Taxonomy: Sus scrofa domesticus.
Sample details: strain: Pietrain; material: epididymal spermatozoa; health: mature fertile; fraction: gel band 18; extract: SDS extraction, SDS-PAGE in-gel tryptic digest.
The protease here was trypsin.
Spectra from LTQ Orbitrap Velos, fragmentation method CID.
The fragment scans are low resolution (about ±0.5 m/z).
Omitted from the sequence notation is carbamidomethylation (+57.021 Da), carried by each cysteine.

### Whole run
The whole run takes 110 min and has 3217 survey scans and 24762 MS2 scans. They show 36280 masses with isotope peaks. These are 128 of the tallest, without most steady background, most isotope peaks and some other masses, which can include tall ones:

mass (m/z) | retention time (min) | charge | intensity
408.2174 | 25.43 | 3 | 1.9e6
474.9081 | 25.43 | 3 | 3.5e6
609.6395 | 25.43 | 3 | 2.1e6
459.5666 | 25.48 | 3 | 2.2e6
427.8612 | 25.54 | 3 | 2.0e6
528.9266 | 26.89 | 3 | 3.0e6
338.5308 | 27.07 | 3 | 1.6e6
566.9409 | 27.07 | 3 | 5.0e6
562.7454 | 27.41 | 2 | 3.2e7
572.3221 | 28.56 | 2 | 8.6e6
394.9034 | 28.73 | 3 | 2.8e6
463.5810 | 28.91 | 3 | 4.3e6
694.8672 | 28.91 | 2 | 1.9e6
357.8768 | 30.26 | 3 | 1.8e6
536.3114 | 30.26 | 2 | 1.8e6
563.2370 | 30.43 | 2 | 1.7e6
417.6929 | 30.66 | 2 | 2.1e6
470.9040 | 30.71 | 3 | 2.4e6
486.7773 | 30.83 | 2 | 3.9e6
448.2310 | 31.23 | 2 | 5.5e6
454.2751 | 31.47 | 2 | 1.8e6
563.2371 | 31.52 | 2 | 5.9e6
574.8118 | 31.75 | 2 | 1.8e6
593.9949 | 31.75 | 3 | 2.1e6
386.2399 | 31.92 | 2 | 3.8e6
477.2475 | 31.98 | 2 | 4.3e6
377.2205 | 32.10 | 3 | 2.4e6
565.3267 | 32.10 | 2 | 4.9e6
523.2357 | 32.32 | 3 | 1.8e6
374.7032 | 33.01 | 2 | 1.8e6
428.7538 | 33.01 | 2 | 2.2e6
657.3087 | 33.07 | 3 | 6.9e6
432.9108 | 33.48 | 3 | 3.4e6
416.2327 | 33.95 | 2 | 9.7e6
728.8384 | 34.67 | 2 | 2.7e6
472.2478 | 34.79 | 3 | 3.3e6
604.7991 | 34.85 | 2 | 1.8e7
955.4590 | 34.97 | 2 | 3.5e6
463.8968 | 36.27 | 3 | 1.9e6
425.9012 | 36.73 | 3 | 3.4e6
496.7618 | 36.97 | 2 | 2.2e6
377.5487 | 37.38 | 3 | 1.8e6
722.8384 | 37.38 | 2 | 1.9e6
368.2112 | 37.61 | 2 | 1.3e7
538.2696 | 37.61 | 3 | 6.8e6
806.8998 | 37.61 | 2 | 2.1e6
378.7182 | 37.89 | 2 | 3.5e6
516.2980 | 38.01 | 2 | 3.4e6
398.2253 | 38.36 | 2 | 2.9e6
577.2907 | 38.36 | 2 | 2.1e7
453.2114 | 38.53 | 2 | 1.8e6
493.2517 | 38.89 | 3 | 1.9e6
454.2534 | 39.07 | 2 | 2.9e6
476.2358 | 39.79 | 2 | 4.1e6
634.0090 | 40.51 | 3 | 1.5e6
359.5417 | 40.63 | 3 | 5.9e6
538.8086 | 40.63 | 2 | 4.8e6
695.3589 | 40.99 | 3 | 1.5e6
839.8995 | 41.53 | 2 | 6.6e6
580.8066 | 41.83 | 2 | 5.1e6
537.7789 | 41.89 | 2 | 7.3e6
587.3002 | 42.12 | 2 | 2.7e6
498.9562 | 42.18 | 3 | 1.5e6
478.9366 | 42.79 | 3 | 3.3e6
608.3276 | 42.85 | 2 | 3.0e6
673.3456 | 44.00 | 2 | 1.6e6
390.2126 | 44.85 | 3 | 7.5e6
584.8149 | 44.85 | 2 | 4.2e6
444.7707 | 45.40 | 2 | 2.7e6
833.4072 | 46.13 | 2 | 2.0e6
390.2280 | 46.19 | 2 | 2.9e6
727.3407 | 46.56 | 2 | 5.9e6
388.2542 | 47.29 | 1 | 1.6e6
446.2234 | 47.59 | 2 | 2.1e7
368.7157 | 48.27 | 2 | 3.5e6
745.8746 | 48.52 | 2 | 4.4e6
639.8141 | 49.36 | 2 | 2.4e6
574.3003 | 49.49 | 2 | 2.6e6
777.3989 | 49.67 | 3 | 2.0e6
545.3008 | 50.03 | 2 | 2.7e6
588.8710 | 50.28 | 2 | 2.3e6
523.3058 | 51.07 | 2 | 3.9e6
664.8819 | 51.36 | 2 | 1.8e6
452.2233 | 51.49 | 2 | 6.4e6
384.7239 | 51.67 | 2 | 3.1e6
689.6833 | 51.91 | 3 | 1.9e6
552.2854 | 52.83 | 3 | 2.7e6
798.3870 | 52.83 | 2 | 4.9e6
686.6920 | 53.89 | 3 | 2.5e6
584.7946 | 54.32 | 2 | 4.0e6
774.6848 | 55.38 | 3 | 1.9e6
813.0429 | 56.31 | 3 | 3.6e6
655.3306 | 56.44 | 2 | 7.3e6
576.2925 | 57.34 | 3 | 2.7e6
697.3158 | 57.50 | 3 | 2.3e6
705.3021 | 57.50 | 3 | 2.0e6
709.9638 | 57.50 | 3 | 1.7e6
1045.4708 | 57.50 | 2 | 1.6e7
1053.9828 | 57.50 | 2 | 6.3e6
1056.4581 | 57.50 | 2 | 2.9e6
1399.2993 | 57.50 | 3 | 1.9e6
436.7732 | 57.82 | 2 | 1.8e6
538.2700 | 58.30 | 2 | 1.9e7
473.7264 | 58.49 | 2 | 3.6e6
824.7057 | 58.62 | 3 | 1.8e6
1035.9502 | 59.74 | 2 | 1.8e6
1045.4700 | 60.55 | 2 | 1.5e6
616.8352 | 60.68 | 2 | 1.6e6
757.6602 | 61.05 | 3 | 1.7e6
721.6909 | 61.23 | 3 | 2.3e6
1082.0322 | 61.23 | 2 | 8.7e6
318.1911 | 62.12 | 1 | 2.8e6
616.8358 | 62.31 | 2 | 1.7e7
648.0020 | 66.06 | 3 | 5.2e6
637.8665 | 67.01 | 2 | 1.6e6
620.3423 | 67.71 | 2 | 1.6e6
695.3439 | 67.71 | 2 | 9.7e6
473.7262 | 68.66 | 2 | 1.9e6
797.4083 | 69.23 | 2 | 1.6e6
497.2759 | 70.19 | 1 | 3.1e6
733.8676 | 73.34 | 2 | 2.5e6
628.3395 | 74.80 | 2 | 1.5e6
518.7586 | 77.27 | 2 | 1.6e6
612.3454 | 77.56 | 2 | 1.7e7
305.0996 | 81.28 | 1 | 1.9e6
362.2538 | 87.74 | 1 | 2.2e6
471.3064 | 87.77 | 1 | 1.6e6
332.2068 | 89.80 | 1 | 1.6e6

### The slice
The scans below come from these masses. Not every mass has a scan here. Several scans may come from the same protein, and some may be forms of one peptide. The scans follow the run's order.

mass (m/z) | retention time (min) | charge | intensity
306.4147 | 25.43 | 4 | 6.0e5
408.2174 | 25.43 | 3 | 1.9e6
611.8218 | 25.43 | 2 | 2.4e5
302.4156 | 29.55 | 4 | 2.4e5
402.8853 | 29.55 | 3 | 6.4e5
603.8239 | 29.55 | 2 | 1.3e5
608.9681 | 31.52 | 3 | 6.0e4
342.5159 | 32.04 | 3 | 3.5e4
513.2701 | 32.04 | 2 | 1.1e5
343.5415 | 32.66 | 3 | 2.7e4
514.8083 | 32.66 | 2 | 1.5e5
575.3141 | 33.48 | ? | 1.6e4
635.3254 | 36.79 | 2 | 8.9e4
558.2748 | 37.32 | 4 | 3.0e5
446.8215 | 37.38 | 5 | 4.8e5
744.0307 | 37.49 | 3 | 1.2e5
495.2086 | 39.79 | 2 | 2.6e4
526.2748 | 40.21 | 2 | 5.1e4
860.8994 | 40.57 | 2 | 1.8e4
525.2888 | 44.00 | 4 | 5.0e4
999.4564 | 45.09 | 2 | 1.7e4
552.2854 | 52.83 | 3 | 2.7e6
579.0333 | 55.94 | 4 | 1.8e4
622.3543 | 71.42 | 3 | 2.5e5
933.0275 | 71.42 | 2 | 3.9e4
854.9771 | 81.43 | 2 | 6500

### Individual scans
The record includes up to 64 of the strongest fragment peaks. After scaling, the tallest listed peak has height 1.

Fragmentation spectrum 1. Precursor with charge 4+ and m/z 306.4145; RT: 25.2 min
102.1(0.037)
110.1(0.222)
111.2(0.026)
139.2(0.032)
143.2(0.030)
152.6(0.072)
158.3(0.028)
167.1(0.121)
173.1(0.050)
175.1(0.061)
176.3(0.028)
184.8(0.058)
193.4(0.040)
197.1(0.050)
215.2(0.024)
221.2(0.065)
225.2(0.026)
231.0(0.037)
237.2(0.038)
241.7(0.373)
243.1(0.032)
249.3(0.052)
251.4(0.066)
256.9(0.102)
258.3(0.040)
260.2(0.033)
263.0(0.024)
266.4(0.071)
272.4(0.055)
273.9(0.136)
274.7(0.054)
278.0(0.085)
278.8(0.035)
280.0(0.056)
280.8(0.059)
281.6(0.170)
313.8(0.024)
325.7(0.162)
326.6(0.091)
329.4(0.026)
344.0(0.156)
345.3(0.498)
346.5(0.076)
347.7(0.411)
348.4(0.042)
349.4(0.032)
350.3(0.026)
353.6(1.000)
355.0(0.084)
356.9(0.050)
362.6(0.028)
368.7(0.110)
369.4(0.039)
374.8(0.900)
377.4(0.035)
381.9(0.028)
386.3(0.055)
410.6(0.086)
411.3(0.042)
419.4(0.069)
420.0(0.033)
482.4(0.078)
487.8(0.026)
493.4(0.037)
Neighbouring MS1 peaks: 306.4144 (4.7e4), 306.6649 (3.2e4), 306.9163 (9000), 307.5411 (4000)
Peptide matches:
1. TM[Oxidation]HELIHGLR, very high, 98%
What each peak is:
110.1: imm(H)
241.7: y4 2+
325.7: y8 3+
345.3: y3
355.0: y6 2+
374.8: y9 3+
386.3: b3
482.4: y4

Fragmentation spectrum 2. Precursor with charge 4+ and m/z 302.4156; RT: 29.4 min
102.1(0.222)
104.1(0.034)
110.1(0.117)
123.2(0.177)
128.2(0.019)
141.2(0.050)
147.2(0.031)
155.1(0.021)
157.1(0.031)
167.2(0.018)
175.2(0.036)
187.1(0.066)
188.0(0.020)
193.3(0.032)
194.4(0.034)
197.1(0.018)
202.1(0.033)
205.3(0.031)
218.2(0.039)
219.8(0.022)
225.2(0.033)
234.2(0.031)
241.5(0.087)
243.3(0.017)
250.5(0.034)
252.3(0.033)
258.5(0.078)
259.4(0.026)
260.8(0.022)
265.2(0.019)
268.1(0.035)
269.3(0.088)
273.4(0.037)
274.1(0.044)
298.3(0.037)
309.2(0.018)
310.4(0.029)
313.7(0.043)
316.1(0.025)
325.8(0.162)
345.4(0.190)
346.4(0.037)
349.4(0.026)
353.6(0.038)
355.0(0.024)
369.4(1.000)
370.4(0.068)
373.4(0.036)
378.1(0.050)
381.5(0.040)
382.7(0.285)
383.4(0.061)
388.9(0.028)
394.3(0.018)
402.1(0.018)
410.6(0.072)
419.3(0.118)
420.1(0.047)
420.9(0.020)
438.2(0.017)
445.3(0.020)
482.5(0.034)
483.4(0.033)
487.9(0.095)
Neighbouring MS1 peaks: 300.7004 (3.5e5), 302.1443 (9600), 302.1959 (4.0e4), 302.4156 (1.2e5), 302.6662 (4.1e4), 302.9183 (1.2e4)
Relative to scan 1, this peptide measures about 16.00 Da lighter. Recurring here: that scan's y3 and y8 3+. Shifted by that mass, divided by the ion's charge: scan 1's y9 3+ to 369.4.
Peptide matches:
1. TMHELIHGLR, very high, 99%
What each peak is:
104.1: imm(M)
110.1: imm(H)
175.2: y1
325.8: y8 3+
345.4: y3
369.4: y9 3+
419.3: y7 2+
487.9: y8 2+

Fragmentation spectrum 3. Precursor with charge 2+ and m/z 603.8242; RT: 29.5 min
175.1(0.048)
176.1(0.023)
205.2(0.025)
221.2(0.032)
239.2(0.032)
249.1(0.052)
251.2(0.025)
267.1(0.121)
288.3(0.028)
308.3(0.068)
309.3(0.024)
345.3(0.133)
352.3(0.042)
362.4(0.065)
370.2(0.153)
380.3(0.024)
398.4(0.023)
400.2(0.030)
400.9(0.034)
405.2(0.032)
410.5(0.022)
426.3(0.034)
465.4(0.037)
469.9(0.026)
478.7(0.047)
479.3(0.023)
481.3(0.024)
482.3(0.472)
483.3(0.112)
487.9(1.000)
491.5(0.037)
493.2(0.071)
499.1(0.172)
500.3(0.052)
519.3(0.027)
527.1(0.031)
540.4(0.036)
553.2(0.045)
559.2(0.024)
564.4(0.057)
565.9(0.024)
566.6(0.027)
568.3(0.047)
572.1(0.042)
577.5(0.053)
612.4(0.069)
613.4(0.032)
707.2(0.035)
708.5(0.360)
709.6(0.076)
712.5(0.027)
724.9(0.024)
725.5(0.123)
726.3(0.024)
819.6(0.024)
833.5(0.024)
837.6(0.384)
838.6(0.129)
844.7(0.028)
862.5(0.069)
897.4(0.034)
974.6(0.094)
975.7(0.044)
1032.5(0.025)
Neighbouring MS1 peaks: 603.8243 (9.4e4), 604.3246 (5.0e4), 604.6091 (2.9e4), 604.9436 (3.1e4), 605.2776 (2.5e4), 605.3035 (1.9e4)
The same neutral mass as scan 2, at another charge and at about the same time. The peaks in common include that scan's y1, y3 and y8 2+.
Peptide matches:
1. TMHELIHGLR, very high, 99%
What each peak is:
175.1: y1
205.2: a2
288.3: y2
345.3: y3
352.3: b3-H2O
370.2: b3
481.3: b4-H2O
482.3: y4
483.3: y4 M+1
487.9: y8 2+
499.1: b4
500.3: b4 M+1
612.4: b5
613.4: b5 M+1
708.5: y6
709.6: y6 M+1
725.5: b6
726.3: b6 M+1
819.6: y7-H2O
837.6: y7
838.6: y7 M+1
862.5: b7
974.6: y8
975.7: y8 M+1
1032.5: b9

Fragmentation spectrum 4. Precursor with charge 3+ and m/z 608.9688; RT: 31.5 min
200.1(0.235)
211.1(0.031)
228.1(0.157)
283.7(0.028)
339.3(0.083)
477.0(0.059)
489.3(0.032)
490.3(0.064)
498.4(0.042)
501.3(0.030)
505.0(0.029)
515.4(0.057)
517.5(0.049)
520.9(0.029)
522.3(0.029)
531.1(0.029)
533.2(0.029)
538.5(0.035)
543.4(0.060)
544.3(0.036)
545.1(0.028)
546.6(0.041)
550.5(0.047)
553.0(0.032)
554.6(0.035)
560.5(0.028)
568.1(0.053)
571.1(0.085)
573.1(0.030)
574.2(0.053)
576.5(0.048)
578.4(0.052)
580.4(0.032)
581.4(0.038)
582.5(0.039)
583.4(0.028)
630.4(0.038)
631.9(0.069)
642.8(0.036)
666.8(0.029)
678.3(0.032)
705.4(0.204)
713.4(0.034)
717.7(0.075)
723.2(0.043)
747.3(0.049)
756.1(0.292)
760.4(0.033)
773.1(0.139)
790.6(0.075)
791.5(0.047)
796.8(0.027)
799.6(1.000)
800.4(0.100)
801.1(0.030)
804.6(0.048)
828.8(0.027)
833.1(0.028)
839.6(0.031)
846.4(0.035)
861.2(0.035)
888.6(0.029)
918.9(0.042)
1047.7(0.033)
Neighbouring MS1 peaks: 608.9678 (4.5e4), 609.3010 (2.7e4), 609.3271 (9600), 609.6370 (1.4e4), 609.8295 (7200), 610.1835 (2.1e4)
Peptide matches:
1. NLSTFAVDGKDCKVDR, very high, 99%
What each peak is:
200.1: a2
211.1: b2-NH3
228.1: b2
339.3: y5 2+
489.3: y8 2+
571.1: y15 3+
631.9: y11 2+
705.4: y12 2+ or a7
756.1: y13 2+
799.6: y14 2+

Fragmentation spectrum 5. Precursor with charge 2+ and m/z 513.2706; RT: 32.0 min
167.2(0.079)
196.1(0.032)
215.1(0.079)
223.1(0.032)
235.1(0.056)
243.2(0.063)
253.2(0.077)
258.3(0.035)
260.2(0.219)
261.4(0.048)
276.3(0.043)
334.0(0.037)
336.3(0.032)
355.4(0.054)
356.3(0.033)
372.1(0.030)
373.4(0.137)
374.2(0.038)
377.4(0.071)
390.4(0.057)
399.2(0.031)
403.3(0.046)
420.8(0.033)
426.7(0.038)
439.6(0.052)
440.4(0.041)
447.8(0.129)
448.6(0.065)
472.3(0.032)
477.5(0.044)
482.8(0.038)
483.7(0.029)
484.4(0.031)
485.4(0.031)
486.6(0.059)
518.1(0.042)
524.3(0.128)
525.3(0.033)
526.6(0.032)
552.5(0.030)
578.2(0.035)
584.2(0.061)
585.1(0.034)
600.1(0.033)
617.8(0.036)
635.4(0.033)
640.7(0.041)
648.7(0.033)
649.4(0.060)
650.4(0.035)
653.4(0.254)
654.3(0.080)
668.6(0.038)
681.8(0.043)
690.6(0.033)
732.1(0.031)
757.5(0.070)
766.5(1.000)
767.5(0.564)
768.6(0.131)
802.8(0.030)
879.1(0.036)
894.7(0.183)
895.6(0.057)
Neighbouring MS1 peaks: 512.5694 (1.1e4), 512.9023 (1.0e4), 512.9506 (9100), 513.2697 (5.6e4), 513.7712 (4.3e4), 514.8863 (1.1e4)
Peptide matches:
1. MKLEFTEK, very high, 99%
What each peak is:
243.2: b2-NH3
258.3: y2-H2O
260.2: b2
276.3: y2
355.4: b3-H2O
373.4: b3
374.2: b3 M+1
377.4: y3
447.8: y7 2+
484.4: b4-H2O
524.3: y4
525.3: y4 M+1
635.4: y5-H2O
649.4: b5
653.4: y5
654.3: y5 M+1
766.5: y6
767.5: y6 M+1
894.7: y7
895.6: y7 M+1

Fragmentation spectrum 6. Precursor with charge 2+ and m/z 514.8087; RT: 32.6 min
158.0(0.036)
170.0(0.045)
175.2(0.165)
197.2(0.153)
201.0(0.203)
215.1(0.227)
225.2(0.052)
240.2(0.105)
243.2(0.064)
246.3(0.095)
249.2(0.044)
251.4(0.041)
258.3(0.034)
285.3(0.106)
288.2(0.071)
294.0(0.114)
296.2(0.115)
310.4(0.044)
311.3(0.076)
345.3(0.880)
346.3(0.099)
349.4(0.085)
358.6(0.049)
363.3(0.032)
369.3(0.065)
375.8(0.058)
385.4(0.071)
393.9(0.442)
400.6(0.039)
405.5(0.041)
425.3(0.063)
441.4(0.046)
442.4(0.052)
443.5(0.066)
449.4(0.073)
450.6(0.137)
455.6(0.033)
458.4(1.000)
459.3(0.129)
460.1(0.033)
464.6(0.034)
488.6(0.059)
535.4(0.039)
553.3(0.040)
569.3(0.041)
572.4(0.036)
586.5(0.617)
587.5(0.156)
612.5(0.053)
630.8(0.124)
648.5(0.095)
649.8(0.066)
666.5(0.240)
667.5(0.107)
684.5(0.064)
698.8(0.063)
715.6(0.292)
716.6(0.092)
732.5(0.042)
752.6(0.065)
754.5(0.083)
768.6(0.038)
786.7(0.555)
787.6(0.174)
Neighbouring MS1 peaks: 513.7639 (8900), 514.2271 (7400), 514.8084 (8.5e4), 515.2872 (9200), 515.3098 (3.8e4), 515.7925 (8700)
Peptide matches:
1. EIAEKLGLR, very high, 99%
What each peak is:
175.2: y1
215.1: a2
225.2: b2-H2O
243.2: b2
288.2: y2
294.0: y5 2+
296.2: b3-H2O
345.3: y3
349.4: y6-H2O 2+
393.9: y7 2+
425.3: b4-H2O
450.6: y8 2+
458.4: y4
459.3: y4 M+1
586.5: y5
587.5: y5 M+1
666.5: b6-H2O
667.5: b6-H2O M+1
684.5: b6
715.6: y6
716.6: y6 M+1
768.6: y7-H2O
786.7: y7
787.6: y7 M+1

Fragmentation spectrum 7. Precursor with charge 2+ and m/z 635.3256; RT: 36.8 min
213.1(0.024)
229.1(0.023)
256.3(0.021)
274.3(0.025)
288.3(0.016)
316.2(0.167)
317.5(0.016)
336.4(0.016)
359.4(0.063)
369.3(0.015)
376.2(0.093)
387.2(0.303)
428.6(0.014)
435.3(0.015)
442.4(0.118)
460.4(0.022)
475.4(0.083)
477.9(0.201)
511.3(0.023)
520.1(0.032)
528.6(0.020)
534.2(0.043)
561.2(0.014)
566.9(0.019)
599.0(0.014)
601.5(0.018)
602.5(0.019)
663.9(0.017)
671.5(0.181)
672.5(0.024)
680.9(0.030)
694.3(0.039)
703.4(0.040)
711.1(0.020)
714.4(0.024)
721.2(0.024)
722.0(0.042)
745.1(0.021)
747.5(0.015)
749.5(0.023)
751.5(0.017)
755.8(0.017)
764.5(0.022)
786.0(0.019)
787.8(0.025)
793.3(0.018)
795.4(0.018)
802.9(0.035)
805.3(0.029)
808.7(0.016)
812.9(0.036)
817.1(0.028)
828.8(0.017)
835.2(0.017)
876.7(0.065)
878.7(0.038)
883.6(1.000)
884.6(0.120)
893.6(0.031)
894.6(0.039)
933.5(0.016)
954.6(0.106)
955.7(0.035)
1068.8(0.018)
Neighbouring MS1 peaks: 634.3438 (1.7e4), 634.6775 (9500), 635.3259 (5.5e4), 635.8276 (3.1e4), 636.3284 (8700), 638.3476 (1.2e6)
Peptide matches:
1. SDIAPDPVVGGSR, very high, 99%
What each peak is:
316.2: b3
376.2: y4
387.2: b4
442.4: y9 2+
475.4: y5
477.9: y10 2+
671.5: y7
672.5: y7 M+1
883.6: y9
884.6: y9 M+1
894.6: b9
954.6: y10
955.7: y10 M+1

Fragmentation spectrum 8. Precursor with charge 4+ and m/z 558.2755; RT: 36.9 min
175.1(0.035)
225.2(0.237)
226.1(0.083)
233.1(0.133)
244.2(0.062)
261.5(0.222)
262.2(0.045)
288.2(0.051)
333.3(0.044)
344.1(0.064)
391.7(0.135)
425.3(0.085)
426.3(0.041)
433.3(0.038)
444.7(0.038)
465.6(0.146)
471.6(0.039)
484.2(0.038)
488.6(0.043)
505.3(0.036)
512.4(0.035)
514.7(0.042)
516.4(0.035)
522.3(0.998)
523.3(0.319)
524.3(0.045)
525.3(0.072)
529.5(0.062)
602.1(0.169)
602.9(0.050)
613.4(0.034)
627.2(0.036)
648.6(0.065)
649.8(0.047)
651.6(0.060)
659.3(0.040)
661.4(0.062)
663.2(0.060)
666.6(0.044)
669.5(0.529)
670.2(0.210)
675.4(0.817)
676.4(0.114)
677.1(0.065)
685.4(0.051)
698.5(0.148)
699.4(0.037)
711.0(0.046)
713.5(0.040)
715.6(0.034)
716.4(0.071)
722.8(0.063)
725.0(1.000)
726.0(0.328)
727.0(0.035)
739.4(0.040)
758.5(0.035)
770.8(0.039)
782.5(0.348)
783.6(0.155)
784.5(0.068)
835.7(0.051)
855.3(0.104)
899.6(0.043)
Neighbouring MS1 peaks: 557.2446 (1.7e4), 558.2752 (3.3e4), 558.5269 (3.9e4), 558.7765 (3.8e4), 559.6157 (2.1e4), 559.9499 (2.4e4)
Peptide matches:
1. SHHAEEERPEFVPYPHLR, very high, 99%
What each peak is:
175.1: y1
225.2: b2
288.2: y2
344.1: b3-H2O
391.7: y6 2+
425.3: y3
433.3: b4
522.3: y4
523.3: y4 M+1
602.1: b10 2+
669.5: y16 3+
675.4: b11 2+
685.4: y5
725.0: b12 2+
782.5: y6
783.6: y6 M+1
855.3: b14 2+
899.6: y14 2+

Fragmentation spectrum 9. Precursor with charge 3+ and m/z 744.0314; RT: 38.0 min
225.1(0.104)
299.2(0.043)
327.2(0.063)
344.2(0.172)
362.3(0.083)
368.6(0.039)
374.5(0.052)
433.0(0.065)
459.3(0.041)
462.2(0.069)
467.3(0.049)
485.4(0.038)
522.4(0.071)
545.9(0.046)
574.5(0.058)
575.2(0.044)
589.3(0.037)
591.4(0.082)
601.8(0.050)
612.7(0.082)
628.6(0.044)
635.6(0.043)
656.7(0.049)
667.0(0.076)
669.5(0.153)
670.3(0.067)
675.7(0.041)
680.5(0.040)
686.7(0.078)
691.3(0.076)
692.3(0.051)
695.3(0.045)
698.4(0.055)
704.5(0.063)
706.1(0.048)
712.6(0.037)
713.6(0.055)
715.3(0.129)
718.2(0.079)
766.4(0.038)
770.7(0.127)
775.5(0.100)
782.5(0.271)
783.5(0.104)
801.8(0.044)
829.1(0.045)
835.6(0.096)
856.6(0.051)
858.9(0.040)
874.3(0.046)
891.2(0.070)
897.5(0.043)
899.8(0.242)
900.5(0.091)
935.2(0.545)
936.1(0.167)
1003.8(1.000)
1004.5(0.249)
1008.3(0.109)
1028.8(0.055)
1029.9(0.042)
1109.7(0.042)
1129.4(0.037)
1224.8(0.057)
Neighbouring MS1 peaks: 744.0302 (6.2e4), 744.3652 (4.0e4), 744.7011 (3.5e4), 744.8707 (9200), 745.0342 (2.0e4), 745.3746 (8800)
The same neutral mass as scan 8, in a different charge state. The peaks in common include scan 8's b2, y4, y6, y14 2+ and y16 3+.
Peptide matches:
1. SHHAEEERPEFVPYPHLR, very high, 99%
What each peak is:
225.1: b2
344.2: b3-H2O
362.3: b3
522.4: y4
669.5: y16 3+
691.3: b6
706.1: y11 2+
715.3: y17 3+
770.7: y12 2+
782.5: y6
783.5: y6 M+1
899.8: y14 2+
935.2: y15 2+
1003.8: y16 2+

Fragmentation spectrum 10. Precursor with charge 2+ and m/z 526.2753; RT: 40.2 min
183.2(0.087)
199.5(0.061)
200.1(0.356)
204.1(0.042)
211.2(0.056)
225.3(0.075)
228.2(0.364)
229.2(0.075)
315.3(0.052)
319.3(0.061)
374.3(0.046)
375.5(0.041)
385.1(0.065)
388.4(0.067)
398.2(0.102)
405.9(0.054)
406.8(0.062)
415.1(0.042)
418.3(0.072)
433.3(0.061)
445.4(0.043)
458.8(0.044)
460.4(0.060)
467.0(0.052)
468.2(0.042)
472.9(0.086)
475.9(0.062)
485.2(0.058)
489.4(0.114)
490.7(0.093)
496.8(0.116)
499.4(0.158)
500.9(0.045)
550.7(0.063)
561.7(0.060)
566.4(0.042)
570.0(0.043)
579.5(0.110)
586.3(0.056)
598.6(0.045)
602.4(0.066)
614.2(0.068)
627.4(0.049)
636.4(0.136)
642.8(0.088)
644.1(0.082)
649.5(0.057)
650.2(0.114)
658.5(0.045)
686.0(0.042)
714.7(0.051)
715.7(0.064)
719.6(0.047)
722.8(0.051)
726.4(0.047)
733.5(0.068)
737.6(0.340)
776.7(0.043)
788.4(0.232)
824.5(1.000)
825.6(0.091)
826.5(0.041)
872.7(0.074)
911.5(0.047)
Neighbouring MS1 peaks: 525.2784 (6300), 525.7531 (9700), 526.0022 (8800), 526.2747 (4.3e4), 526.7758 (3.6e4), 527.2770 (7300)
Peptide matches:
1. NLSTFAVDGK, very high, 99%
What each peak is:
200.1: a2
204.1: y2
211.2: b2-NH3
228.2: b2
315.3: b3
319.3: y3
398.2: b4-H2O
418.3: y4
489.4: y5
636.4: y6
733.5: b7
737.6: y7
824.5: y8
825.6: y8 M+1

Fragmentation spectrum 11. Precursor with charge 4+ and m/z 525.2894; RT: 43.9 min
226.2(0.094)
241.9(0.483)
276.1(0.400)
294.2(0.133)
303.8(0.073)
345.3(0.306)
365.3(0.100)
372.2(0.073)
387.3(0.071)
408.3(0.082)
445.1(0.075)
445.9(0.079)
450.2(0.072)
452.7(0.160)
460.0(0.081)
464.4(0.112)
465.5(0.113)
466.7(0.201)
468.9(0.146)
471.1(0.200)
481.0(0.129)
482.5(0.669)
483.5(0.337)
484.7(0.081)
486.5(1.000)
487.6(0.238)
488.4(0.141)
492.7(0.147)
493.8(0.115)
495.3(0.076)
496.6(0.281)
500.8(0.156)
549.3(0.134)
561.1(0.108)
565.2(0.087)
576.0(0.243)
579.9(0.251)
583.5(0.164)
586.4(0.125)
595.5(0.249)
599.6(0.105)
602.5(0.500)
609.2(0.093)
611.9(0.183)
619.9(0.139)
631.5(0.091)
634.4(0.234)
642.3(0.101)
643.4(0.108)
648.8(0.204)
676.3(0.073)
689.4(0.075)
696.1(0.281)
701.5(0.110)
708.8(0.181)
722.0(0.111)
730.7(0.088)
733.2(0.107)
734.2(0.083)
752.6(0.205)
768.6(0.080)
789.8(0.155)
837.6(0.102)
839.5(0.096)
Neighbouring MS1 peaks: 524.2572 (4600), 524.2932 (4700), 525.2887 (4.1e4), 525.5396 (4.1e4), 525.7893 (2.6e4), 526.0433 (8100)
Compared with scan 1, this peptide measures about 875.50 Da heavier. Recurring here: that scan's y3, y4 and y4 2+.
Peptide matches:
1. GVHGGILNKTM[Oxidation]HELIHGLR, very high, 99%
What each peak is:
241.9: y4 2+
294.2: b3
345.3: y3
408.3: b5
464.4: y4-H2O or b13 3+
482.5: y4
595.5: y5
602.5: y16 3+
611.9: y10 2+
631.5: b12 2+
634.4: b7
676.3: y11 2+
696.1: b13 2+
708.8: y6
733.2: y12 2+
752.6: b14 2+
789.8: y13 2+
837.6: y7

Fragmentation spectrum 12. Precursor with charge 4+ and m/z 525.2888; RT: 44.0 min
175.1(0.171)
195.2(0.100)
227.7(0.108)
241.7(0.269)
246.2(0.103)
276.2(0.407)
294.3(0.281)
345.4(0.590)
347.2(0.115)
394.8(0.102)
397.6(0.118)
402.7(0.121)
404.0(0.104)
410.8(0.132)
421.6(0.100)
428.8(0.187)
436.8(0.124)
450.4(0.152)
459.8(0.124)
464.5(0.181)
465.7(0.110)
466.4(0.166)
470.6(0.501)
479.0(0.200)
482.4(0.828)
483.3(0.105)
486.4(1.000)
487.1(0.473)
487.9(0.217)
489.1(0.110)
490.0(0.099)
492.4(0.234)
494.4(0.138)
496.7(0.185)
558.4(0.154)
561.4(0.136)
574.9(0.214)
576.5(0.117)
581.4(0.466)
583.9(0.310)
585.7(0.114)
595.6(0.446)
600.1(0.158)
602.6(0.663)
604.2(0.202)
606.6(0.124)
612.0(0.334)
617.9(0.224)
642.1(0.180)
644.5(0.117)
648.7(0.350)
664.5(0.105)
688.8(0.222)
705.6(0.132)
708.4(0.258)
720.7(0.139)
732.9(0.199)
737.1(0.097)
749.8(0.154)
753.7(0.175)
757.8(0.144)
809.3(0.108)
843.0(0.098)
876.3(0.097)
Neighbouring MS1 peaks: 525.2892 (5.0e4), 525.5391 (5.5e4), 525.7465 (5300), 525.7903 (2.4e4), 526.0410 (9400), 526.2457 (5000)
Same precursor as scan 11 and at about the same time. Recurring here: scan 11's b3, y3, y4, y5, y10 2+ and y16 3+.
Peptide matches:
1. GVHGGILNKTM[Oxidation]HELIHGLR, very high, 99%
What each peak is:
276.2: b3-H2O
294.3: b3
345.4: y3
482.4: y4
483.3: y4 M+1
561.4: y9 2+
595.6: y5
602.6: y16 3+
612.0: y10 2+
809.3: b15 2+

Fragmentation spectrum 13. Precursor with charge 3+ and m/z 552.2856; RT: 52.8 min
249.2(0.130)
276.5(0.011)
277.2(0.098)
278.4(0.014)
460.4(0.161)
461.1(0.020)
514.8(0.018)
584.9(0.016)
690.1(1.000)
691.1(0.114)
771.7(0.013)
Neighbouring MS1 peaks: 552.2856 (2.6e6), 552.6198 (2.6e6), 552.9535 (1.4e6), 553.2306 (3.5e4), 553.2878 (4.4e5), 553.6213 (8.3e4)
Peptide matches:
1. KM[Oxidation]SMKIRPFFPEQ, moderate, 75%
2. KMSM[Oxidation]KIRPFFPEQ, very low, 15%
The doubt is over which residue is modified.
What each peak is under the best match:
461.1: y7 2+
690.1: y11 2+ or b11 2+

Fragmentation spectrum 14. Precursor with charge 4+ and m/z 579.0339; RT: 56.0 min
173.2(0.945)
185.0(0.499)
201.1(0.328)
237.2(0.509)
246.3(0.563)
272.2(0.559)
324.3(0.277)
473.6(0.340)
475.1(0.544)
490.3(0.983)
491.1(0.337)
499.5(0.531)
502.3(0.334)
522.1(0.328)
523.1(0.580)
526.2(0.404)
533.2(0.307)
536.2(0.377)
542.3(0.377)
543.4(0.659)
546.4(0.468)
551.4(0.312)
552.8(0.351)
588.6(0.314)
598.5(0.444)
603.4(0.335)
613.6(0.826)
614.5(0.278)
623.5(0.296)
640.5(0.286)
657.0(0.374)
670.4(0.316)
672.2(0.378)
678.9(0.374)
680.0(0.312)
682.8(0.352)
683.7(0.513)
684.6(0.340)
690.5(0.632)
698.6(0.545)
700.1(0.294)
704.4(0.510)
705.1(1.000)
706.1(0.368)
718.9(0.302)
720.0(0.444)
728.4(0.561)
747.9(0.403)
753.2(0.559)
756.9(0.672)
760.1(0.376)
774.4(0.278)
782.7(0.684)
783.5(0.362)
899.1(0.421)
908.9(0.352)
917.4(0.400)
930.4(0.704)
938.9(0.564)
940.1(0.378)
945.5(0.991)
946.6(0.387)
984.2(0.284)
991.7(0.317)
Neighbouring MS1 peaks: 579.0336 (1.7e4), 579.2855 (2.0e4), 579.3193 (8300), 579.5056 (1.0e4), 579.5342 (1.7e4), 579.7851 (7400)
Peptide matches: unidentified

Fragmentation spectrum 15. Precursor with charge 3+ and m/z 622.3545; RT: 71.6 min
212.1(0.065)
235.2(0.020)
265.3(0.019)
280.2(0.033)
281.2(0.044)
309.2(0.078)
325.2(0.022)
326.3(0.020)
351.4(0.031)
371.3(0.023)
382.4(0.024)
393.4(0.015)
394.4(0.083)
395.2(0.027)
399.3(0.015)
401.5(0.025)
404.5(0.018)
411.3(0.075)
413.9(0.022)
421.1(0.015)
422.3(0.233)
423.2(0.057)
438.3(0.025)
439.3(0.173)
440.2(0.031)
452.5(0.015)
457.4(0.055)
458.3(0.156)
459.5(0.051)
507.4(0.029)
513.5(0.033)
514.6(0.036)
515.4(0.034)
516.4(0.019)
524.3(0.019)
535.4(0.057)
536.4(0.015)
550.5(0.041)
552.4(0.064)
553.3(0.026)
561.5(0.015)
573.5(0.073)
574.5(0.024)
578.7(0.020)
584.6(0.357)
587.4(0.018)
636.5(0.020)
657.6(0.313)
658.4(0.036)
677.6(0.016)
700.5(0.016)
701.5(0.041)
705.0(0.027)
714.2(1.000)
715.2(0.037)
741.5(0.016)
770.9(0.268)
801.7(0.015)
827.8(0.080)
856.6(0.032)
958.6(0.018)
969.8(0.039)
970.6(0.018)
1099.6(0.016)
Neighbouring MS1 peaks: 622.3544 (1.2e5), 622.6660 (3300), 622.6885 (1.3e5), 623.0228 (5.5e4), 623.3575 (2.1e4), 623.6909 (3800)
Peptide matches:
1. GGPNIITLADIVKDPVSR, very high, 99%
What each peak is:
212.1: b3
309.2: b4-NH3
351.4: y6 2+
422.3: b5-NH3
423.2: b5-NH3 M+1
439.3: b5
440.2: b5 M+1
457.4: y8 2+
458.3: y4
459.5: y4 M+1
535.4: b6-NH3
536.4: b6-NH3 M+1
550.5: y10 2+
552.4: b6
553.3: b6 M+1
573.5: y5
574.5: y5 M+1
584.6: y16 3+
657.6: y12 2+
701.5: y6
714.2: y13 2+
770.9: y14 2+
827.8: y15 2+

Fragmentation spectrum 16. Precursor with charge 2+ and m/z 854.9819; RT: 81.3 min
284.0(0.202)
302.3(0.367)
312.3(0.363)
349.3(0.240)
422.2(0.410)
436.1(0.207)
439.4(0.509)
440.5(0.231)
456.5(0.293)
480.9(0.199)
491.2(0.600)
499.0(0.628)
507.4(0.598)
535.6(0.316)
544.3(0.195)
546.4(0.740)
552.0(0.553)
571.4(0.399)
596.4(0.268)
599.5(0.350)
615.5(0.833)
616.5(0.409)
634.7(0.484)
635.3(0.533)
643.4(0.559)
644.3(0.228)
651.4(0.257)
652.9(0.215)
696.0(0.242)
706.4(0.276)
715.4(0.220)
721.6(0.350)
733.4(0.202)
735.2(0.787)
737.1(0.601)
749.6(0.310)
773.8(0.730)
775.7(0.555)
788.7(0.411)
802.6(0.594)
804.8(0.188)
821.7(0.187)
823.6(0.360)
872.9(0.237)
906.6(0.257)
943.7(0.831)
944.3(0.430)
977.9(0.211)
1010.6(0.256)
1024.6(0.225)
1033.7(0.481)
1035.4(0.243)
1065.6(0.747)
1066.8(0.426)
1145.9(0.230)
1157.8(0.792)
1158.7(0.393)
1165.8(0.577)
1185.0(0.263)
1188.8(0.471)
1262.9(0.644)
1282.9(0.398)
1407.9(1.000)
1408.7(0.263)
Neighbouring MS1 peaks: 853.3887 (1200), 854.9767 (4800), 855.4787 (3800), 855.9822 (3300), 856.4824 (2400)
Peptide matches:
1. GGPNIITLADIVKDPVS, high, 90%
What each peak is:
302.3: y3
439.4: b5
943.7: y9
1065.6: b11
1066.8: b11 M+1
1157.8: y11
1158.7: y11 M+1
1407.9: b14
1408.7: b14 M+1

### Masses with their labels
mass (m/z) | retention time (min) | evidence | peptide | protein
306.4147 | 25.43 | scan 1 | TM[Oxidation]HELIHGLR | PFN3
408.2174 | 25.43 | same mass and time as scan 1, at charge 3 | TM[Oxidation]HELIHGLR | PFN3
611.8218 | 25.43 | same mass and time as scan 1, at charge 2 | TM[Oxidation]HELIHGLR | PFN3
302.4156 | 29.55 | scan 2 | TMHELIHGLR | PFN3
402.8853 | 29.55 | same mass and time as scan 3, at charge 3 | TMHELIHGLR | PFN3
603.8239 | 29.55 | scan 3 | TMHELIHGLR | PFN3
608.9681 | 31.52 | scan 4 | NLSTFAVDGKDCKVDR | ES1 protein homolog, mitochondrial (A0A8D1Q4J9)
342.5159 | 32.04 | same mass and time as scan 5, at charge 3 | MKLEFTEK | CCIN
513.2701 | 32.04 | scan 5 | MKLEFTEK | CCIN
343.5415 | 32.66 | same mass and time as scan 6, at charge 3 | EIAEKLGLR | NADH dehydrogenase [ubiquinone] 1 alpha subcomplex subunit 10, mitochondrial (A0A8D0R3W6)
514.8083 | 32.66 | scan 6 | EIAEKLGLR | NADH dehydrogenase [ubiquinone] 1 alpha subcomplex subunit 10, mitochondrial (A0A8D0R3W6)
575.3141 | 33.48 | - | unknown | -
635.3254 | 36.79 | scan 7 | SDIAPDPVVGGSR | TTC29
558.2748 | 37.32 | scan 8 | SHHAEEERPEFVPYPHLR | COX6A1
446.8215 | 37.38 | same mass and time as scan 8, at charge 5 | SHHAEEERPEFVPYPHLR | COX6A1
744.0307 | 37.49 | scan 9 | SHHAEEERPEFVPYPHLR | COX6A1
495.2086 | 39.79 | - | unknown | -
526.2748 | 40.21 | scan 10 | NLSTFAVDGK | ES1 protein homolog, mitochondrial (A0A8D1Q4J9)
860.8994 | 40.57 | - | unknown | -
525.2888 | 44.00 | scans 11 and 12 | GVHGGILNKTM[Oxidation]HELIHGLR | PFN3
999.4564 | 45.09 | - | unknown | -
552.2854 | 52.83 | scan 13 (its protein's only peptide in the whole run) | KM[Oxidation]SMKIRPFFPEQ (site uncertain) | Fibrinogen beta chain (A0A480TMT6) (rests on one peptide)
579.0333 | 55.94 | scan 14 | unknown | -
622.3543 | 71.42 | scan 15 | GGPNIITLADIVKDPVSR | CSNK2A1
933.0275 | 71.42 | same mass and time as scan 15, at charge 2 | GGPNIITLADIVKDPVSR | CSNK2A1
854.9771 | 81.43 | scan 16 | GGPNIITLADIVKDPVS | CSNK2A1

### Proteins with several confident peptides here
- Scans 1, 2, 3, 11 and 12: 2 peptides of Profilin (PFN3, K4IWU4). These scans cover residues 115-133 of its 137 residues.
- Scans 4 and 10: 2 peptides of ES1 protein homolog, mitochondrial (A0A8D1Q4J9). These scans cover residues 148-163 of its 271 residues.
- Scans 15 and 16: 2 peptides of Casein kinase II subunit alpha (CSNK2A1, A0A5G2R4G4). These scans cover residues 90-107 of its 398 residues.